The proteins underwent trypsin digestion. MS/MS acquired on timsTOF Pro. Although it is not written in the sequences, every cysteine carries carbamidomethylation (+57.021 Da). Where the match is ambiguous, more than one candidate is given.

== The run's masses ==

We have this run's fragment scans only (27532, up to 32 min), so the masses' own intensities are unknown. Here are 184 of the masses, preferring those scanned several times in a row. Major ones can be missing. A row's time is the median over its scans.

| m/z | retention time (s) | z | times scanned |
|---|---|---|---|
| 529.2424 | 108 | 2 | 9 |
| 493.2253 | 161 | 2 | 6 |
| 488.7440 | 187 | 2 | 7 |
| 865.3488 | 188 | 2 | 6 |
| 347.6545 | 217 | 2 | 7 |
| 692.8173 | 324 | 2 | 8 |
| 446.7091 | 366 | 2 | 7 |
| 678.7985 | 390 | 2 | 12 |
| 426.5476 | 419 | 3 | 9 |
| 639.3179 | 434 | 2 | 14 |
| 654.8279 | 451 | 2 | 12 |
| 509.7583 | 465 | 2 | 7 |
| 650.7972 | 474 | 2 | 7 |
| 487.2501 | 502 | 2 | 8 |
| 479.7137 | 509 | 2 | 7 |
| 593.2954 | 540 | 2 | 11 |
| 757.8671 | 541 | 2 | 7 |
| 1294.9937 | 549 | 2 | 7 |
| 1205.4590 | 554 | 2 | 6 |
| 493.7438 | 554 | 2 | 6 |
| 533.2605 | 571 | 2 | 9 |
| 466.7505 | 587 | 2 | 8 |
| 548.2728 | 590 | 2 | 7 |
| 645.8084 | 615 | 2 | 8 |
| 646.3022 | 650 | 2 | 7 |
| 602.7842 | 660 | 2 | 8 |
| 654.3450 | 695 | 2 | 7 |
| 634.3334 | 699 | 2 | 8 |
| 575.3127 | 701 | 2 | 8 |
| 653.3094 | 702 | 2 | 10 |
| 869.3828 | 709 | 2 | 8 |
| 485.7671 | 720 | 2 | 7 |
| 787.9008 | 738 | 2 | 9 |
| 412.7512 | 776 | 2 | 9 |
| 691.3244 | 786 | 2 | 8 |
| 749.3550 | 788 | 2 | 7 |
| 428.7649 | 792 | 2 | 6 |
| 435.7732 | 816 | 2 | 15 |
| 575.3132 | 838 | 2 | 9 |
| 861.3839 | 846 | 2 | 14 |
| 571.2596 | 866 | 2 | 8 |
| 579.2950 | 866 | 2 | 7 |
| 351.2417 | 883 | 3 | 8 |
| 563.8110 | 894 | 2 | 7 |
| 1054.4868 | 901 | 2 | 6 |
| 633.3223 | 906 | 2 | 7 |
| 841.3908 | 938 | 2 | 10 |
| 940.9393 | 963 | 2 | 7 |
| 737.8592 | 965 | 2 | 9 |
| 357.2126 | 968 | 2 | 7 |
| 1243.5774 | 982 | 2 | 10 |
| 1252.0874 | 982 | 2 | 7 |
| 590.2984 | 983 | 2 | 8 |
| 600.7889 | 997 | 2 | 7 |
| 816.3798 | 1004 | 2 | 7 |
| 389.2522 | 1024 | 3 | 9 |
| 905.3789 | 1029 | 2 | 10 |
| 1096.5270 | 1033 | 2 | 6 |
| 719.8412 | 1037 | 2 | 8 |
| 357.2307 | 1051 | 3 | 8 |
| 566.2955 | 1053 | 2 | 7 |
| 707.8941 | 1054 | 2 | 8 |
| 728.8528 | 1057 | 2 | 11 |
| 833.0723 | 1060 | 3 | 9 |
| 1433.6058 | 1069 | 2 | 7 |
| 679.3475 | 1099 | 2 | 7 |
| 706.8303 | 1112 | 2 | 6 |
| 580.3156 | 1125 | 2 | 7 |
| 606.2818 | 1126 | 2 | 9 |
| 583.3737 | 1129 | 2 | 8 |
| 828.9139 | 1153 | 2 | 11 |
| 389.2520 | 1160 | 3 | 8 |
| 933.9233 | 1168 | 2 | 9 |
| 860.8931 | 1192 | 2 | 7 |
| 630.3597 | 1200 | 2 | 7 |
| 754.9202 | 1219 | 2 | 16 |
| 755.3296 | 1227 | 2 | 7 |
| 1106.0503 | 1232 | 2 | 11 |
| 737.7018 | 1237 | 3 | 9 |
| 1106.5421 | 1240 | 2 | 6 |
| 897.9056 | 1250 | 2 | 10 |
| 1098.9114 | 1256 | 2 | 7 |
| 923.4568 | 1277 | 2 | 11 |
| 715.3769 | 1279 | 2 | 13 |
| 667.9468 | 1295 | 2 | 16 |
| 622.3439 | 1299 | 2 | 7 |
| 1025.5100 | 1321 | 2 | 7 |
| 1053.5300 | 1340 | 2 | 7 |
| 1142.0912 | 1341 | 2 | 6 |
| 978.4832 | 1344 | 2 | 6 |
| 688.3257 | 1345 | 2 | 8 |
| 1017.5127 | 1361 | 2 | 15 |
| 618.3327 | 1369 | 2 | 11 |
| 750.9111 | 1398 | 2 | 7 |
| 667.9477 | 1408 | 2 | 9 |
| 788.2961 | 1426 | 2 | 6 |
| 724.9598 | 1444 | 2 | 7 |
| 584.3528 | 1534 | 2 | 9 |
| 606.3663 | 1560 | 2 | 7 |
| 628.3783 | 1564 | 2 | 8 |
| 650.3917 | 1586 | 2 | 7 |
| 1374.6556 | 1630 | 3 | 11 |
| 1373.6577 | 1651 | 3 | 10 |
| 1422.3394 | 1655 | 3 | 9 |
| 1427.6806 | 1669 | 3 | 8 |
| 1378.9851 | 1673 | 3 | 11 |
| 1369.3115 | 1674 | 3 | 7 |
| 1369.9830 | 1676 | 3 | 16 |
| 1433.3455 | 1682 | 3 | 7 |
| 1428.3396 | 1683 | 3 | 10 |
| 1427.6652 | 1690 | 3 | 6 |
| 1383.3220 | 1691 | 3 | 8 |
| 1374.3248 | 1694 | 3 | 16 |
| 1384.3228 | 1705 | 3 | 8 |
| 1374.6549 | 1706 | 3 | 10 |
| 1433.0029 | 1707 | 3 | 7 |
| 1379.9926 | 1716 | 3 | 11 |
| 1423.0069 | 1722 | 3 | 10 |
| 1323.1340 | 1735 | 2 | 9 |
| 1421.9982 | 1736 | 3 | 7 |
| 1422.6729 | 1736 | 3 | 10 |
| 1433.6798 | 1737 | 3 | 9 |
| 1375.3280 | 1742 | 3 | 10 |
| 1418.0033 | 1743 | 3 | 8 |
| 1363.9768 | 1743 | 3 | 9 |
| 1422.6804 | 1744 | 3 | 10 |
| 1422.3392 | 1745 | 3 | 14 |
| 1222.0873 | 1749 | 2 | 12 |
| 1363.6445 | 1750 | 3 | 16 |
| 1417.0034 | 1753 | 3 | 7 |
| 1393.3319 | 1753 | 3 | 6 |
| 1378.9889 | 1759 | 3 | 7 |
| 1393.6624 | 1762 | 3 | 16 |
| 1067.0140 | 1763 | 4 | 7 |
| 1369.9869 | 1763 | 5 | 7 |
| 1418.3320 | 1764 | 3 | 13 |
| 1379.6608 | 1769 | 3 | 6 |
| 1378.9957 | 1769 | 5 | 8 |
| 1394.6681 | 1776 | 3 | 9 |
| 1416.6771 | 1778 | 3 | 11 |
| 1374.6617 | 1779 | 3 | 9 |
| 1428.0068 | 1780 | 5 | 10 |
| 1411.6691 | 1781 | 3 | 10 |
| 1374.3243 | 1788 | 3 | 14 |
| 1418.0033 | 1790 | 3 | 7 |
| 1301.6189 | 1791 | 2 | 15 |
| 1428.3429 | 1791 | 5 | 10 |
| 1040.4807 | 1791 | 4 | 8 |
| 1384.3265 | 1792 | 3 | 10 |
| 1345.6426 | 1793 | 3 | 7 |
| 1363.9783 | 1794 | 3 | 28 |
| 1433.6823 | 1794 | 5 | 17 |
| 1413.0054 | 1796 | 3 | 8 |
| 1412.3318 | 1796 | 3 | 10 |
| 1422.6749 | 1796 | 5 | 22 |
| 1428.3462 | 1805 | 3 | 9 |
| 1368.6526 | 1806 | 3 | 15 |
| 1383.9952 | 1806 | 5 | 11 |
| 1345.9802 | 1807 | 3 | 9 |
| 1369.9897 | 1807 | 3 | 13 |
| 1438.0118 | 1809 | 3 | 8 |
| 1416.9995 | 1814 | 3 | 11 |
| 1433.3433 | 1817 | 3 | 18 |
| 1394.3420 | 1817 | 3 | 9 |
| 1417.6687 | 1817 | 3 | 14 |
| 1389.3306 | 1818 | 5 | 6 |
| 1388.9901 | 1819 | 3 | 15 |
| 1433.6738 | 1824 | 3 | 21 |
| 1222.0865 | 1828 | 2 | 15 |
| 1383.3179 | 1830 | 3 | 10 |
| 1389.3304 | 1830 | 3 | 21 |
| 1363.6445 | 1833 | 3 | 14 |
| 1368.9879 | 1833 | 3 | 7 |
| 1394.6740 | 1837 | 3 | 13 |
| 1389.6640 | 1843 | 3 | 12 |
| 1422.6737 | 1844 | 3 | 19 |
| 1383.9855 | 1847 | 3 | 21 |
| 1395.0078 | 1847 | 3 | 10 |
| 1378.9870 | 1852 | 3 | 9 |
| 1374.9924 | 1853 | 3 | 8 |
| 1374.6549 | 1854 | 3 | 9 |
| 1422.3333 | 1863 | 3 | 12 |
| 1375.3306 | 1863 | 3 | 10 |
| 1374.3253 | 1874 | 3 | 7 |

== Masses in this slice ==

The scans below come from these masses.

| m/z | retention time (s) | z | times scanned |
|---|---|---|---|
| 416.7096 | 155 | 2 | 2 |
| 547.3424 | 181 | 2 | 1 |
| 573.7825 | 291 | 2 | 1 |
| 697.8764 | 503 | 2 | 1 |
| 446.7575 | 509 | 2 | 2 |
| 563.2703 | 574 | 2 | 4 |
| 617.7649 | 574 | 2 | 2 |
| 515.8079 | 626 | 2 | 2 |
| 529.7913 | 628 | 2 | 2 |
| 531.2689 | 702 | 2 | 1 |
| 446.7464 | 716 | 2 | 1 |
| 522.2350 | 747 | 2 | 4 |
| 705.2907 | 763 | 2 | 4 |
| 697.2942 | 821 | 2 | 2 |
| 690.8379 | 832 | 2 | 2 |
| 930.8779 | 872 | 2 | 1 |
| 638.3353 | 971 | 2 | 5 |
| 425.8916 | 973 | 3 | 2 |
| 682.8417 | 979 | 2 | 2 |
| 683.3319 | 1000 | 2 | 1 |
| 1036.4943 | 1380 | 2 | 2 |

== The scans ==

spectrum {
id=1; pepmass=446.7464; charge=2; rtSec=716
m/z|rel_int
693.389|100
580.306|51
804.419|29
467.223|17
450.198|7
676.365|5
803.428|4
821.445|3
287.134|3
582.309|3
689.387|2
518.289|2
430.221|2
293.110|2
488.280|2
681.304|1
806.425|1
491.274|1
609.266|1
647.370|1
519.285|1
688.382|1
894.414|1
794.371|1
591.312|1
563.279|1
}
Interpretation: AQLLYER
Chance of being right: 0.99
Fragment assignments: 467.223 y3 +YER, 580.306 y4 +L, 693.389 y5 +L, 821.445 y6 +Q, 287.134 y2-NH3, 450.198 y3-NH3, 563.279 y4-NH3, 676.365 y5-NH3, 803.428 y6-H2O, 804.419 y6-NH3, 519.285 int. LLYE

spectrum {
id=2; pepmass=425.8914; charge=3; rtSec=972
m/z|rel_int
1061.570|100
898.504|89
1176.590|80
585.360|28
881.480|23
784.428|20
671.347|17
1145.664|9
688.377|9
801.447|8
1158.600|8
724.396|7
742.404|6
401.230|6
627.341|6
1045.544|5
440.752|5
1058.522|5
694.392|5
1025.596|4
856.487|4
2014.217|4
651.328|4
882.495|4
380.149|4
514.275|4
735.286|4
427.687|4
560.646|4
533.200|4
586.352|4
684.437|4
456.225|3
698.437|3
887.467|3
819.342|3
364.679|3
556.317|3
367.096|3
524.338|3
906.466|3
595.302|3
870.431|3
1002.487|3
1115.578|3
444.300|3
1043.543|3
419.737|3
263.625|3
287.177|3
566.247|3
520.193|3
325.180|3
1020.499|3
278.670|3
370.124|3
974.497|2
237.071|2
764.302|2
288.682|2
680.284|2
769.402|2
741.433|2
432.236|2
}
Interpretation: VDYPLDELRR
Chance of being right: 0.99
Fragment assignments: 444.300 y3 +LRR, 287.177 y4(2+) +E, 688.377 y5 +D, 801.447 y6 +L, 401.230 y6(2+), 898.504 y7 +P, 1061.570 y8 +Y, 1176.590 y9 +D, 556.317 y4-NH3, 671.347 y5-NH3, 784.428 y6-NH3, 881.480 y7-NH3, 440.752 y7-H2O(2+), 1043.543 y8-H2O, 1158.600 y9-H2O, 724.396 int. PLDELR

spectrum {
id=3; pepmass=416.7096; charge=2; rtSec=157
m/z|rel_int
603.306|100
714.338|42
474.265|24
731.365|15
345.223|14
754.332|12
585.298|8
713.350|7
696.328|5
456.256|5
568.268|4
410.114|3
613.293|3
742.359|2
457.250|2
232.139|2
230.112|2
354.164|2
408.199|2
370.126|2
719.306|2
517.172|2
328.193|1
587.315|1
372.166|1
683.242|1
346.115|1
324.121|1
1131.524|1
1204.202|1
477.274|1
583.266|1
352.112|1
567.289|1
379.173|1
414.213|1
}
Interpretation: TQEELGR
Chance of being right: 0.99
Fragment assignments: 232.139 y2 +GR, 345.223 y3 +L, 474.265 y4 +E, 603.306 y5 +E, 731.365 y6 +Q, 230.112 b2 +TQ, 328.193 y3-NH3, 456.256 y4-H2O, 585.298 y5-H2O, 713.350 y6-H2O, 714.338 y6-NH3, 583.266 b5-H2O, 408.199 p-NH3(2+)

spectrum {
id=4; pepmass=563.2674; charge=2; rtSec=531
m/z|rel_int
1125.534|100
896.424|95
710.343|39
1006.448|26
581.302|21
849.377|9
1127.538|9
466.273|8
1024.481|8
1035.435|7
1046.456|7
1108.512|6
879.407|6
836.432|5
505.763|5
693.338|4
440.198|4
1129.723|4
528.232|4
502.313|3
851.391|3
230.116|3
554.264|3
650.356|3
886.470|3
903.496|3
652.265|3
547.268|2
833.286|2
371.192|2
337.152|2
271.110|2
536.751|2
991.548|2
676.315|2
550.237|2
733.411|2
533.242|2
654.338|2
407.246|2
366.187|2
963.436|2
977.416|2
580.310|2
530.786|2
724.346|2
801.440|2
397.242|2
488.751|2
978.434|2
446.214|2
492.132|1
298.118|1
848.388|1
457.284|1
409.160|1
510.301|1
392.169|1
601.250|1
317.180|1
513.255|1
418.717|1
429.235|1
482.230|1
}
Interpretation: TQWEDKYR
Chance of being right: 0.99
Fragment assignments: 466.273 y3 +KYR, 581.302 y4 +D, 710.343 y5 +E, 896.424 y6 +W, 1024.481 y7 +Q, 230.116 b2 +TQ, 440.198 y6-NH3(2+), 554.264 p-H2O(2+), 1125.534 p

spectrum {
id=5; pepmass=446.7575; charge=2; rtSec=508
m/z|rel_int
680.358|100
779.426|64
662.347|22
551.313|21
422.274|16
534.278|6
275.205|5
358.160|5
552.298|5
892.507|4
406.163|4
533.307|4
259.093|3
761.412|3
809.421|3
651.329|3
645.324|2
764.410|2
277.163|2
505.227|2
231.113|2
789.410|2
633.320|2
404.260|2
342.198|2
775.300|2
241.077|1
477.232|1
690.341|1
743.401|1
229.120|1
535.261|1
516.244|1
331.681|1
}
Interpretation: LVEEFKK
Chance of being right: 0.99
Fragment assignments: 275.205 y2 +KK, 422.274 y3 +F, 551.313 y4 +E, 680.358 y5 +E, 779.426 y6 +V, 342.198 b3 +LVE, 404.260 y3-H2O, 533.307 y4-H2O, 534.278 y4-NH3, 662.347 y5-H2O, 331.681 y5-H2O(2+), 761.412 y6-H2O, 892.507 p, 259.093 int. EE, 358.160 int. VEE, 505.227 int. VEEF

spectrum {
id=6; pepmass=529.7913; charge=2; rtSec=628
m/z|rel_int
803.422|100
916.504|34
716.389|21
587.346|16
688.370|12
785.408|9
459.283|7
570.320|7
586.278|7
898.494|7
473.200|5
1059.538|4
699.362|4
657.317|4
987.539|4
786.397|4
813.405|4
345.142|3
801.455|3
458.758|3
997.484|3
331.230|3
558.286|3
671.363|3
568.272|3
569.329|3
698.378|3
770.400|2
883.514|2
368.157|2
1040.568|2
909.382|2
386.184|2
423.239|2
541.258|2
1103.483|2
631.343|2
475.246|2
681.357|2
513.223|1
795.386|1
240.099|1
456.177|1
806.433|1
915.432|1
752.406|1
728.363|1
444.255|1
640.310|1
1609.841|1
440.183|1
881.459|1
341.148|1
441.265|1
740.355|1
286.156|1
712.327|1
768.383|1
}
Interpretation: AALSEQQLAK
Chance of being right: 0.99
Fragment assignments: 331.230 y3 +LAK, 459.283 y4 +Q, 587.346 y5 +Q, 716.389 y6 +E, 803.422 y7 +S, 916.504 y8 +L, 458.758 y8(2+), 987.539 y9 +A, 570.320 y5-NH3, 698.378 y6-H2O, 699.362 y6-NH3, 785.408 y7-H2O, 786.397 y7-NH3, 898.494 y8-H2O

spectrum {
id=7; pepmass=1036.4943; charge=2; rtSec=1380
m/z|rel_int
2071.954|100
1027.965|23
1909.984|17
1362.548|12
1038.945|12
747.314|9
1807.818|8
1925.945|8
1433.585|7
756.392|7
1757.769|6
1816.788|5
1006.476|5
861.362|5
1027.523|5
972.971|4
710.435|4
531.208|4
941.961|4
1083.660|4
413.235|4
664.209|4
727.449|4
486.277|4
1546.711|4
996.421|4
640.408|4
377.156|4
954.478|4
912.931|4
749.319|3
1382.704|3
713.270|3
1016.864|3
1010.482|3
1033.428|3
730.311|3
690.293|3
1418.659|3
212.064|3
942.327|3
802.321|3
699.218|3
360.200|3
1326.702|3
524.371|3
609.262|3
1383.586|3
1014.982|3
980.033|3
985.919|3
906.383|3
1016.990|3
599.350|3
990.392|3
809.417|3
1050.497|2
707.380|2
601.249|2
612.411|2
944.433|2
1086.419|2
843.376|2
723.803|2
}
Interpretation: ALLDILADEKENGPEDTTQ
Chance of being right: 0.99
Fragment assignments: 690.293 y6, 747.314 y7 +G, 861.362 y8 +N, 990.392 y9 +E, 1362.548 y12 +DEK, 1433.585 y13 +A, 1546.711 y14 +L, 944.433 y17(2+) +LDI, 413.235 b4, 710.435 b7 +ILA, 1382.704 b13, 912.931 b17(2+), 1925.945 b18 +T, 1757.769 y16-NH3, 1807.818 b17-NH3, 954.478 b18-H2O(2+), 1027.965 p-NH3(2+)

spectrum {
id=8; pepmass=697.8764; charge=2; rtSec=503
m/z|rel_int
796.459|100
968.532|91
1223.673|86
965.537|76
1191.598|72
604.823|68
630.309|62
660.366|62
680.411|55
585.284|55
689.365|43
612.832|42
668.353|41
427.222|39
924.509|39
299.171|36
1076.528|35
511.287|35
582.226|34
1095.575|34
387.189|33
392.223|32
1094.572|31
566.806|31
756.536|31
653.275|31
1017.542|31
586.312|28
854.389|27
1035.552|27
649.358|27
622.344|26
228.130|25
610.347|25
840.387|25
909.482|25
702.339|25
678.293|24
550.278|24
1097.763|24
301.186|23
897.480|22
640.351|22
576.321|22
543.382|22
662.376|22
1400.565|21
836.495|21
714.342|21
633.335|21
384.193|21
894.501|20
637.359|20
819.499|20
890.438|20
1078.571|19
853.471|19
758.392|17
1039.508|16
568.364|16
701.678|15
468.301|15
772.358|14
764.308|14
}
Interpretation: AVQQPIKAEEKPG
Chance of being right: 0.90
Fragment assignments: 301.186 y3 +KPG, 630.309 y6 +AEE, 758.392 y7 +K, 968.532 y9 +PI, 612.832 y11(2+) +QQ, 662.376 y12(2+) +V, 299.171 b3 +AVQ, 427.222 b4 +Q, 637.359 b6 +PI, 836.495 b8 +KA, 965.537 b9 +E, 1094.572 b10 +E, 660.366 b12(2+) +KP, 853.471 y8-H2O, 1078.571 y10-H2O, 689.365 p-NH3(2+), 1095.575 b10 M+1

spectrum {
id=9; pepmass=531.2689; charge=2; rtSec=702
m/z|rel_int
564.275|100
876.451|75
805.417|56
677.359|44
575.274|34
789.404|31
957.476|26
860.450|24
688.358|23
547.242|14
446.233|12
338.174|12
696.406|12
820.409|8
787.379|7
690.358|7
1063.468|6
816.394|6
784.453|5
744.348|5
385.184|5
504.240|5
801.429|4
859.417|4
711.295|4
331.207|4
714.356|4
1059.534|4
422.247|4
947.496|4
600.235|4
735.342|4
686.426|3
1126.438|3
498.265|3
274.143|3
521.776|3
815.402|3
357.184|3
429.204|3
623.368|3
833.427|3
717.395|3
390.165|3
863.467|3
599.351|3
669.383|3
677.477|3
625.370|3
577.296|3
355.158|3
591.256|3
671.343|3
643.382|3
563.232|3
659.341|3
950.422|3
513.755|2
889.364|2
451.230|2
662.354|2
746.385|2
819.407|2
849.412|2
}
Interpretation: NAAQIPEYR
Chance of being right: 0.99
Fragment assignments: 564.275 y4, 677.359 y5 +I, 805.417 y6 +Q, 876.451 y7 +A, 947.496 y8 +A, 385.184 b4, 498.265 b5 +I, 357.184 a4, 390.165 int. PEY

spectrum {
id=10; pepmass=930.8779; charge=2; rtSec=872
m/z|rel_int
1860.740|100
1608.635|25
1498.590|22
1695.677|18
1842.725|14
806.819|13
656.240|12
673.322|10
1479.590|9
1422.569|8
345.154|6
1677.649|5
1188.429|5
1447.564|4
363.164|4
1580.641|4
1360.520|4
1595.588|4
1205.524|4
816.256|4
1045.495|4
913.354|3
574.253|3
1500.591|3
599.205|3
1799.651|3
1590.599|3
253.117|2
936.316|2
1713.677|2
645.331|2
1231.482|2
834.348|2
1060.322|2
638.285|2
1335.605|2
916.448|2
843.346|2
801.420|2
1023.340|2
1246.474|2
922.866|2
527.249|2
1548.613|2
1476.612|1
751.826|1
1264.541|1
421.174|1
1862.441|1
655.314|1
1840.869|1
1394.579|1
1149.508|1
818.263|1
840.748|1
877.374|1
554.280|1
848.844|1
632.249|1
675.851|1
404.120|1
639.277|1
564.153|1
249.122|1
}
Interpretation: FTNPNVKDECGCGESF
Chance of being right: 0.99
Fragment assignments: 253.117 y2 +SF, 599.205 y5 +CGE, 656.240 y6 +G, 816.256 y7 +C, 1060.322 y9 +DE, 1188.429 y10 +K, 1498.590 y13 +PNV, 806.819 y14(2+) +N, 1713.677 y15 +T, 249.122 b2 +FT, 363.164 b3 +N, 574.253 b5 +PN, 673.322 b6 +V, 801.420 b7 +K, 916.448 b8 +D, 1045.495 b9 +E, 1205.524 b10 +C, 1422.569 b12 +GC, 1479.590 b13 +G, 1608.635 b14 +E, 1695.677 b15 +S, 421.174 y4-H2O, 1595.588 y14-NH3, 345.154 b3-H2O, 655.314 b6-H2O, 1590.599 b14-H2O, 1677.649 b15-H2O, 645.331 a6, 1394.579 a12, 1580.641 a14, 1860.740 p, 404.120 int. GCGE

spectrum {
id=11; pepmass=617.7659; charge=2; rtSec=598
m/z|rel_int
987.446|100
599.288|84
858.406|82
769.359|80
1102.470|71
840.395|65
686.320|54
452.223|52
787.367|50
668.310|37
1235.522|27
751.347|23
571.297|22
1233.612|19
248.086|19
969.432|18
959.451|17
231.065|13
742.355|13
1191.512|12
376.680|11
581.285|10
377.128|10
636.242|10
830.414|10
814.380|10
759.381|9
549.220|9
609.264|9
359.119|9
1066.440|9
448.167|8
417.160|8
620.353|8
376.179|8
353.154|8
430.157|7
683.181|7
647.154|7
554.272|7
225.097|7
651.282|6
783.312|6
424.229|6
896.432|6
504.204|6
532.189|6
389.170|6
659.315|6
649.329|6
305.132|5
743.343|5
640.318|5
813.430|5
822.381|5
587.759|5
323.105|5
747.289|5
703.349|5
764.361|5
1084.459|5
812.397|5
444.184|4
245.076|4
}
Interpretation: HSQVFSTAEDN
Chance of being right: 0.99
Fragment assignments: 248.086 y2 +DN, 377.128 y3 +E, 448.167 y4 +A, 636.242 y6 +ST, 783.312 y7 +F, 225.097 b2 +HS, 353.154 b3 +Q, 452.223 b4 +V, 599.288 b5 +F, 686.320 b6 +S, 787.367 b7 +T, 858.406 b8 +A, 987.446 b9 +E, 1102.470 b10 +D, 359.119 y3-H2O, 430.157 y4-H2O, 532.189 y5-NH3, 581.285 b5-H2O, 668.310 b6-H2O, 769.359 b7-H2O, 840.395 b8-H2O, 969.432 b9-H2O, 1084.459 b10-H2O, 424.229 a4, 571.297 a5, 830.414 a8, 959.451 a9, 245.076 int. ED, 417.160 int. TAED

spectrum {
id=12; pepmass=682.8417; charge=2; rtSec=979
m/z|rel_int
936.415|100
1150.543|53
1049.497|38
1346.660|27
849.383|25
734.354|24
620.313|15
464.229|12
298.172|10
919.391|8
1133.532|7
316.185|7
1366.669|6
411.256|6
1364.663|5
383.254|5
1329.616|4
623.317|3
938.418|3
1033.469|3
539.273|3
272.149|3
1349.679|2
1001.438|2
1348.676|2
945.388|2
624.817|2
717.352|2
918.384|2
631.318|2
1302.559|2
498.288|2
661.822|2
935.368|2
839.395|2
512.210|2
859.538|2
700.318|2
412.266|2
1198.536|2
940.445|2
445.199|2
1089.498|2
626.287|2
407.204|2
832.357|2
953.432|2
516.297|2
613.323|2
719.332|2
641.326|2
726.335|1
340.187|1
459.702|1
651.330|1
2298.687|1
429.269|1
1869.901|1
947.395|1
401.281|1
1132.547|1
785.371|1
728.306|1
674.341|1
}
Interpretation: TLTISDNGVGMTR
Chance of being right: 0.99
Fragment assignments: 407.204 y3 +MTR, 464.229 y4 +G, 620.313 y6 +GV, 734.354 y7 +N, 849.383 y8 +D, 936.415 y9 +S, 1049.497 y10 +I, 1150.543 y11 +T, 316.185 b3 +TLT, 429.269 b4 +I, 516.297 b5 +S, 631.318 b6 +D, 832.357 y8-NH3, 919.391 y9-NH3, 459.702 y9-H2O(2+), 1132.547 y11-H2O, 623.317 y12-H2O(2+), 298.172 b3-H2O, 411.256 b4-H2O, 498.288 b5-H2O, 785.371 b8-NH3

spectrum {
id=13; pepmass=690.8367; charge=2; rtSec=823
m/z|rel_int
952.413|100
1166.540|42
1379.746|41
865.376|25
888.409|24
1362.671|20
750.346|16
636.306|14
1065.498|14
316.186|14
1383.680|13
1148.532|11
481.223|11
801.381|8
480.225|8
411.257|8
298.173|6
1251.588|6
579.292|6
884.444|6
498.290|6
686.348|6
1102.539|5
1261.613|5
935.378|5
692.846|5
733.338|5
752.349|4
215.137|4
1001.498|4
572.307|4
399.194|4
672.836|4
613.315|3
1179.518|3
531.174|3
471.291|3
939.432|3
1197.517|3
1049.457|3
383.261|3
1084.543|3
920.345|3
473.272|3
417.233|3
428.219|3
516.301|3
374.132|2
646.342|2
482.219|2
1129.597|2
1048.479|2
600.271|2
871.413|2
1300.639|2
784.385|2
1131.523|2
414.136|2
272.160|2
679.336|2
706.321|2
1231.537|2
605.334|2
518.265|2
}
Against scan 12, the neutral mass is about 15.99 Da heavier. Shared peaks include scan 12's b3 and b5. Shifted by that mass: that scan's y4 to 480.225, y6 to 636.306, y7 to 750.346, y8 to 865.376, y9 to 952.413.
Interpretation: TLTISDNGVGM[Oxidation]TR
Chance of being right: 0.99
Fragment assignments: 480.225 y4, 579.292 y5 +V, 636.306 y6 +G, 750.346 y7 +N, 865.376 y8 +D, 952.413 y9 +S, 1065.498 y10 +I, 1166.540 y11 +T, 215.137 b2 +TL, 316.186 b3 +T, 516.301 b5 +IS, 733.338 y7-NH3, 801.381 y8-CH4SO, 888.409 y9-CH4SO, 935.378 y9-NH3, 1001.498 y10-CH4SO, 1048.479 y10-NH3, 1102.539 y11-CH4SO, 1148.532 y11-H2O, 1261.613 y12-H2O, 298.173 b3-H2O, 411.257 b4-H2O, 498.290 b5-H2O, 613.315 b6-H2O, 784.385 b8-H2O, 884.444 b9-NH3, 374.132 int. SDNG

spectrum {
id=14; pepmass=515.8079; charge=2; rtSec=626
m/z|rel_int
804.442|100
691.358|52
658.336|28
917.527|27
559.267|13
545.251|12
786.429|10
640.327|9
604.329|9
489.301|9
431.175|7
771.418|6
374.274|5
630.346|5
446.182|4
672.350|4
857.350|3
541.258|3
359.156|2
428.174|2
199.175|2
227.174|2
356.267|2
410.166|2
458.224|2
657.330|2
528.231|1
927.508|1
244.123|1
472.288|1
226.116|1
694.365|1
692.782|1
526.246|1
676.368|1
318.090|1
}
Interpretation: IILSDDKVK
Chance of being right: 0.99
Fragment assignments: 374.274 y3 +KVK, 489.301 y4 +D, 604.329 y5 +D, 691.358 y6 +S, 804.442 y7 +L, 917.527 y8 +I, 227.174 b2 +II, 786.429 y7-H2O, 318.090 int. SDD, 359.156 int. DDK, 431.175 int. LSDD, 458.224 int. DDKV

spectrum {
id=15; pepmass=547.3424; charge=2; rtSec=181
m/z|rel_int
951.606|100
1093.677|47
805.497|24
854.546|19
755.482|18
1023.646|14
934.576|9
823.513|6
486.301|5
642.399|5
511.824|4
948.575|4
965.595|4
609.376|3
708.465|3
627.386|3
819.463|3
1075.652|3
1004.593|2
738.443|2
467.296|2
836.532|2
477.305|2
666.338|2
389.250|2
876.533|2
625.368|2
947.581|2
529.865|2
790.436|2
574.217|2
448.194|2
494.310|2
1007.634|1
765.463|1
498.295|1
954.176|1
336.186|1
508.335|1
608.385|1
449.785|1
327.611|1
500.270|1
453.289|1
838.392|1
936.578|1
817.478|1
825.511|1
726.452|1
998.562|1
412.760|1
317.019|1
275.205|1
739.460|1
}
Interpretation: AAPVIRPNKK
Chance of being right: 0.99
Fragment assignments: 275.205 y2 +KK, 389.250 y3 +N, 486.301 y4 +P, 642.399 y5 +R, 755.482 y6 +I, 854.546 y7 +V, 951.606 y8 +P, 511.824 y9(2+) +A, 608.385 b6, 819.463 b8 +PN, 947.581 b9 +K, 625.368 y5-NH3, 934.576 y8-NH3, 1093.677 p

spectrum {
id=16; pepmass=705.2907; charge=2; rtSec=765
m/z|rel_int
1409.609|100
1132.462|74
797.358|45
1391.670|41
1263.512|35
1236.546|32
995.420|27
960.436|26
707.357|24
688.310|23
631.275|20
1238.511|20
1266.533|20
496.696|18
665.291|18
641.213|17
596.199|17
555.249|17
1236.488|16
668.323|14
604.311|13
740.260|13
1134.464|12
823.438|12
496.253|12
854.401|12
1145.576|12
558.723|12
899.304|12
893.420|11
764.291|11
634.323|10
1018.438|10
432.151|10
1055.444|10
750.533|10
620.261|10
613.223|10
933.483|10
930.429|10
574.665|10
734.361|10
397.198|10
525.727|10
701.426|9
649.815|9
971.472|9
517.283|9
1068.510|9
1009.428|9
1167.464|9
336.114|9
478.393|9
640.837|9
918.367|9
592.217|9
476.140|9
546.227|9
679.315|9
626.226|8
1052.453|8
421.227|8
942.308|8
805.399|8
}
Interpretation: M[Oxidation]VHNGIEYGDMQ
Chance of being right: 0.70
Fragment assignments: 613.223 y5, 668.323 b6, 797.358 b7 +E, 960.436 b8 +Y, 1132.462 b10 +GD, 1263.512 b11 +M, 432.151 y4-H2O, 596.199 y5-NH3

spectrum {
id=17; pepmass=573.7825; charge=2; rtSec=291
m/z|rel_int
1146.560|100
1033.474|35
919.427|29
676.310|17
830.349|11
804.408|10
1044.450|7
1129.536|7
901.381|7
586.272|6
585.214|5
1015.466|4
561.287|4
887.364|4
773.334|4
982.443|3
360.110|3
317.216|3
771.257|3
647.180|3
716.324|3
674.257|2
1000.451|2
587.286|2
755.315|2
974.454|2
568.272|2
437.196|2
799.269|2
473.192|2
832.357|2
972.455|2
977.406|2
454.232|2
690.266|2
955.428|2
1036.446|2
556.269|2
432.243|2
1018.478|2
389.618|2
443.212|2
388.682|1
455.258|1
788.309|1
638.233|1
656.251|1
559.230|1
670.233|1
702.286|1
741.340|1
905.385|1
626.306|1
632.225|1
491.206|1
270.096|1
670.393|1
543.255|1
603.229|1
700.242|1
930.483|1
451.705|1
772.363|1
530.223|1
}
Interpretation: LNDKDEDAVK
Chance of being right: 0.99
Fragment assignments: 317.216 y3 +AVK, 432.243 y4 +D, 561.287 y5 +E, 676.310 y6 +D, 804.408 y7 +K, 919.427 y8 +D, 1033.474 y9 +N, 586.272 b5, 830.349 b7 +ED, 901.381 b8 +A, 1000.451 b9 +V, 451.705 y8-NH3(2+), 1015.466 y9-H2O, 454.232 b4-NH3, 568.272 b5-H2O, 982.443 b9-H2O, 972.455 a9, 1146.560 p, 473.192 int. NDKD

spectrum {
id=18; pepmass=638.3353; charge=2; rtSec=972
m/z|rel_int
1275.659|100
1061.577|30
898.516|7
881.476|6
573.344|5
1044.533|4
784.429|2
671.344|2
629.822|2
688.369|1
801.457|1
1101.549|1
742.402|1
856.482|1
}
Same neutral mass as scan 2, at another charge and at about the same time. Shared peaks include that scan's y5, y6, y7 and y8.
Interpretation: VDYPLDELRR
Chance of being right: 0.99
Fragment assignments: 573.344 y4, 688.369 y5 +D, 801.457 y6 +L, 898.516 y7 +P, 1061.577 y8 +Y, 1101.549 b9, 671.344 y5-NH3, 784.429 y6-NH3, 881.476 y7-NH3, 1044.533 y8-NH3, 629.822 p-NH3(2+), 1275.659 p

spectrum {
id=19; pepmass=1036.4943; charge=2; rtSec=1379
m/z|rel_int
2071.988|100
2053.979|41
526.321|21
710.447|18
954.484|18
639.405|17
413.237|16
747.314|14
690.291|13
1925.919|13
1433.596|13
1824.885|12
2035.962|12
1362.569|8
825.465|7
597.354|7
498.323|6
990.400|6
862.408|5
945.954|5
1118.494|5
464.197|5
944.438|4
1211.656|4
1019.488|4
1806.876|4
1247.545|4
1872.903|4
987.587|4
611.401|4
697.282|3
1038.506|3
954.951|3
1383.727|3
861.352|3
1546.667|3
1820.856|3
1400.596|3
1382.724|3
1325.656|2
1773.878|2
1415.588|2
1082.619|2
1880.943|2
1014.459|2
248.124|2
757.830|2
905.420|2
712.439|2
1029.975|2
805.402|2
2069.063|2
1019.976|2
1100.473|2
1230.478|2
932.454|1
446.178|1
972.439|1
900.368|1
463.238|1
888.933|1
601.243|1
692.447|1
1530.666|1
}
Same precursor as scan 7 and at about the same time. Shared peaks include scan 7's b18, y6, y7, y8, y9, y12, y13 and y17(2+).
Interpretation: ALLDILADEKENGPEDTTQ
Chance of being right: 0.99
Fragment assignments: 248.124 y2 +TQ, 464.197 y4 +DT, 690.291 y6 +PE, 747.314 y7 +G, 861.352 y8 +N, 990.400 y9 +E, 1118.494 y10 +K, 1247.545 y11 +E, 1362.569 y12 +D, 1433.596 y13 +A, 1546.667 y14 +L, 944.438 y17(2+) +LDI, 413.237 b4, 526.321 b5 +I, 639.405 b6 +L, 710.447 b7 +A, 825.465 b8 +D, 1082.619 b10 +EK, 1211.656 b11 +E, 1382.724 b13 +NG, 862.408 b16(2+) +PED, 1824.885 b17 +T, 1925.919 b18 +T, 1100.473 y10-H2O, 1415.588 y13-H2O, 1806.876 b17-H2O, 954.951 b18-NH3(2+), 498.323 a5, 2071.988 p, 1383.727 b13 M+1

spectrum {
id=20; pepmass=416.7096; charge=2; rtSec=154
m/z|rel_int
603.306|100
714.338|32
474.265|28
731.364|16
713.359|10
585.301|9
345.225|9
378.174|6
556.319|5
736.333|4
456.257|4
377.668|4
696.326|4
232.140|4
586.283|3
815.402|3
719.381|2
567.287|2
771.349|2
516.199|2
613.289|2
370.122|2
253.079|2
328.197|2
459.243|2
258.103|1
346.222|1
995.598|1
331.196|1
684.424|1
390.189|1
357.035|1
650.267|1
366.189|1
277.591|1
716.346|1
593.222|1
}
Same precursor as scan 3 and at about the same time. Recurring here: that scan's y2, y3, y4, y5 and y6.
Interpretation: TQEELGR
Chance of being right: 0.99
Fragment assignments: 232.140 y2 +GR, 345.225 y3 +L, 474.265 y4 +E, 603.306 y5 +E, 731.364 y6 +Q, 366.189 y6(2+), 328.197 y3-NH3, 456.257 y4-H2O, 585.301 y5-H2O, 586.283 y5-NH3, 713.359 y6-H2O, 714.338 y6-NH3

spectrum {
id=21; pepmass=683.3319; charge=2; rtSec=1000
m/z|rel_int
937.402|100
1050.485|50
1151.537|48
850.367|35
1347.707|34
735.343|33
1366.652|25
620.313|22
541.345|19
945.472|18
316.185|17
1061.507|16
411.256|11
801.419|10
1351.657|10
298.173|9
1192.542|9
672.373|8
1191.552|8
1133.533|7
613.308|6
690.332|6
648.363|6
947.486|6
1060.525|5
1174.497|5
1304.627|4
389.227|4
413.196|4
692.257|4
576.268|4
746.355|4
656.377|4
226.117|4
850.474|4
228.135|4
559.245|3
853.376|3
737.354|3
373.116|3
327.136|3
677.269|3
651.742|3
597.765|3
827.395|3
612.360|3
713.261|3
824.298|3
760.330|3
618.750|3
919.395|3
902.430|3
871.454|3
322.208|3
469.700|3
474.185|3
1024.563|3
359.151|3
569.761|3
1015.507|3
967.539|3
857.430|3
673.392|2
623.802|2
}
Against scan 12, this peptide measures about 0.98 Da heavier. Recurring here: that scan's b3 and y6. Moved by the same mass: that scan's y7 to 735.343, y8 to 850.367, y9 to 937.402, y10 to 1050.485, y11 to 1151.537.
Interpretation: TLTISDN[Deamidated]GVGMTR
Chance of being right: 0.99
Fragment assignments: 620.313 y6, 735.343 y7 +N[Deamidated], 850.367 y8 +D, 937.402 y9 +S, 1050.485 y10 +I, 1151.537 y11 +T, 576.268 y11(2+), 316.185 b3 +TLT, 746.355 b7, 1191.552 b12, 919.395 y9-H2O, 1133.533 y11-H2O, 623.802 y12-H2O(2+), 298.173 b3-H2O, 411.256 b4-H2O

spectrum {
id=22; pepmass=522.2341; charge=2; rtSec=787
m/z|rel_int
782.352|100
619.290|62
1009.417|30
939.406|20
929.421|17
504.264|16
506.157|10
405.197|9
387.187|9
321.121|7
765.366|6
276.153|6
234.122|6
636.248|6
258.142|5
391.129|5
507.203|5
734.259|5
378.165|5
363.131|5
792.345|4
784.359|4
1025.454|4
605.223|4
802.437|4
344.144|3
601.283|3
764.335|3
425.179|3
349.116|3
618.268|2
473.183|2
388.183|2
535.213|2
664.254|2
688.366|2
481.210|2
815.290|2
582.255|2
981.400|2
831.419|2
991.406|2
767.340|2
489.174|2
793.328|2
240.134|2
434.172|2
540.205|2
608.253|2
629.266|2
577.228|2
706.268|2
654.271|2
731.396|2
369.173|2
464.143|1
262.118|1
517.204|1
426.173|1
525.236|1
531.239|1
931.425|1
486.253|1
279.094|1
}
Interpretation: NFYDVEEK
Chance of being right: 0.99
Fragment assignments: 276.153 y2 +EK, 405.197 y3 +E, 504.264 y4 +V, 619.290 y5 +D, 782.352 y6 +Y, 929.421 y7 +F, 262.118 b2 +NF, 425.179 b3 +Y, 540.205 b4 +D, 258.142 y2-H2O, 387.187 y3-H2O, 486.253 y4-H2O, 601.283 y5-H2O, 764.335 y6-H2O, 234.122 a2, 279.094 int. YD, 344.144 int. DVE, 378.165 int. YDV, 473.183 int. DVEE, 507.203 int. YDVE

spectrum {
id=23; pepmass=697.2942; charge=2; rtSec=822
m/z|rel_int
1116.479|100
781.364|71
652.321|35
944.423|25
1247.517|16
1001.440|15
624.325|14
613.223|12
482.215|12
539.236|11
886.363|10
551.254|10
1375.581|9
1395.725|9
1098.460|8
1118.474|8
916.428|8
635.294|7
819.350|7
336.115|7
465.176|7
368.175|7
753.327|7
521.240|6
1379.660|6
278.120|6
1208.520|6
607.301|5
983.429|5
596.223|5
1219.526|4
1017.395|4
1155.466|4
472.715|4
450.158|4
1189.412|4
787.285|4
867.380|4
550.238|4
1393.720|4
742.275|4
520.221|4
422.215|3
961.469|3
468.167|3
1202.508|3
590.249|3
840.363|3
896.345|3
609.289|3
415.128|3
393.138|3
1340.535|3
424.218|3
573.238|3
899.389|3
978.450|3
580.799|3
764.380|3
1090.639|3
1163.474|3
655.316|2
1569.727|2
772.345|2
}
Interpretation: MVHNGIEYGDMQ
Chance of being right: 0.99
Fragment assignments: 278.120 y2 +MQ, 393.138 y3 +D, 450.158 y4 +G, 613.223 y5 +Y, 742.275 y6 +E, 1163.474 y10, 368.175 b3 +MVH, 482.215 b4 +N, 539.236 b5 +G, 652.321 b6 +I, 781.364 b7 +E, 944.423 b8 +Y, 472.715 b8(2+), 1001.440 b9 +G, 1116.479 b10 +D, 1247.517 b11 +M, 573.238 y10-H2O(2+), 635.294 b6-NH3, 983.429 b9-H2O, 1098.460 b10-H2O, 550.238 b10-NH3(2+), 624.325 a6, 916.428 a8, 336.115 int. YGD, 422.215 int. HNGI

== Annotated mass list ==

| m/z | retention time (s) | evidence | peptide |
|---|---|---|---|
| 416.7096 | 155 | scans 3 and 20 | TQEELGR |
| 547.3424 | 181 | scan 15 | AAPVIRPNKK |
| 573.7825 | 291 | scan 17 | LNDKDEDAVK |
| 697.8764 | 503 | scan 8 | AVQQPIKAEEKPG |
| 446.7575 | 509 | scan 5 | LVEEFKK |
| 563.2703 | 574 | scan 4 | TQWEDKYR |
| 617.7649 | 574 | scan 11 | HSQVFSTAEDN |
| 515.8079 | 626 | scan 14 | IILSDDKVK |
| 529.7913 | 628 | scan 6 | AALSEQQLAK |
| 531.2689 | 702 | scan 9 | NAAQIPEYR |
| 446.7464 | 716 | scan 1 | AQLLYER |
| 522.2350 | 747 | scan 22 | NFYDVEEK |
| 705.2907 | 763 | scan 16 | M[Oxidation]VHNGIEYGDMQ (uncertain) |
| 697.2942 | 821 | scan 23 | MVHNGIEYGDMQ |
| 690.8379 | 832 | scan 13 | TLTISDNGVGM[Oxidation]TR |
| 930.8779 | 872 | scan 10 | FTNPNVKDECGCGESF |
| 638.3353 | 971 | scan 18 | VDYPLDELRR |
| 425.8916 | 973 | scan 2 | VDYPLDELRR |
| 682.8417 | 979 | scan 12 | TLTISDNGVGMTR |
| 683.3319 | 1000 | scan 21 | TLTISDN[Deamidated]GVGMTR |
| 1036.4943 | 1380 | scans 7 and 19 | ALLDILADEKENGPEDTTQ |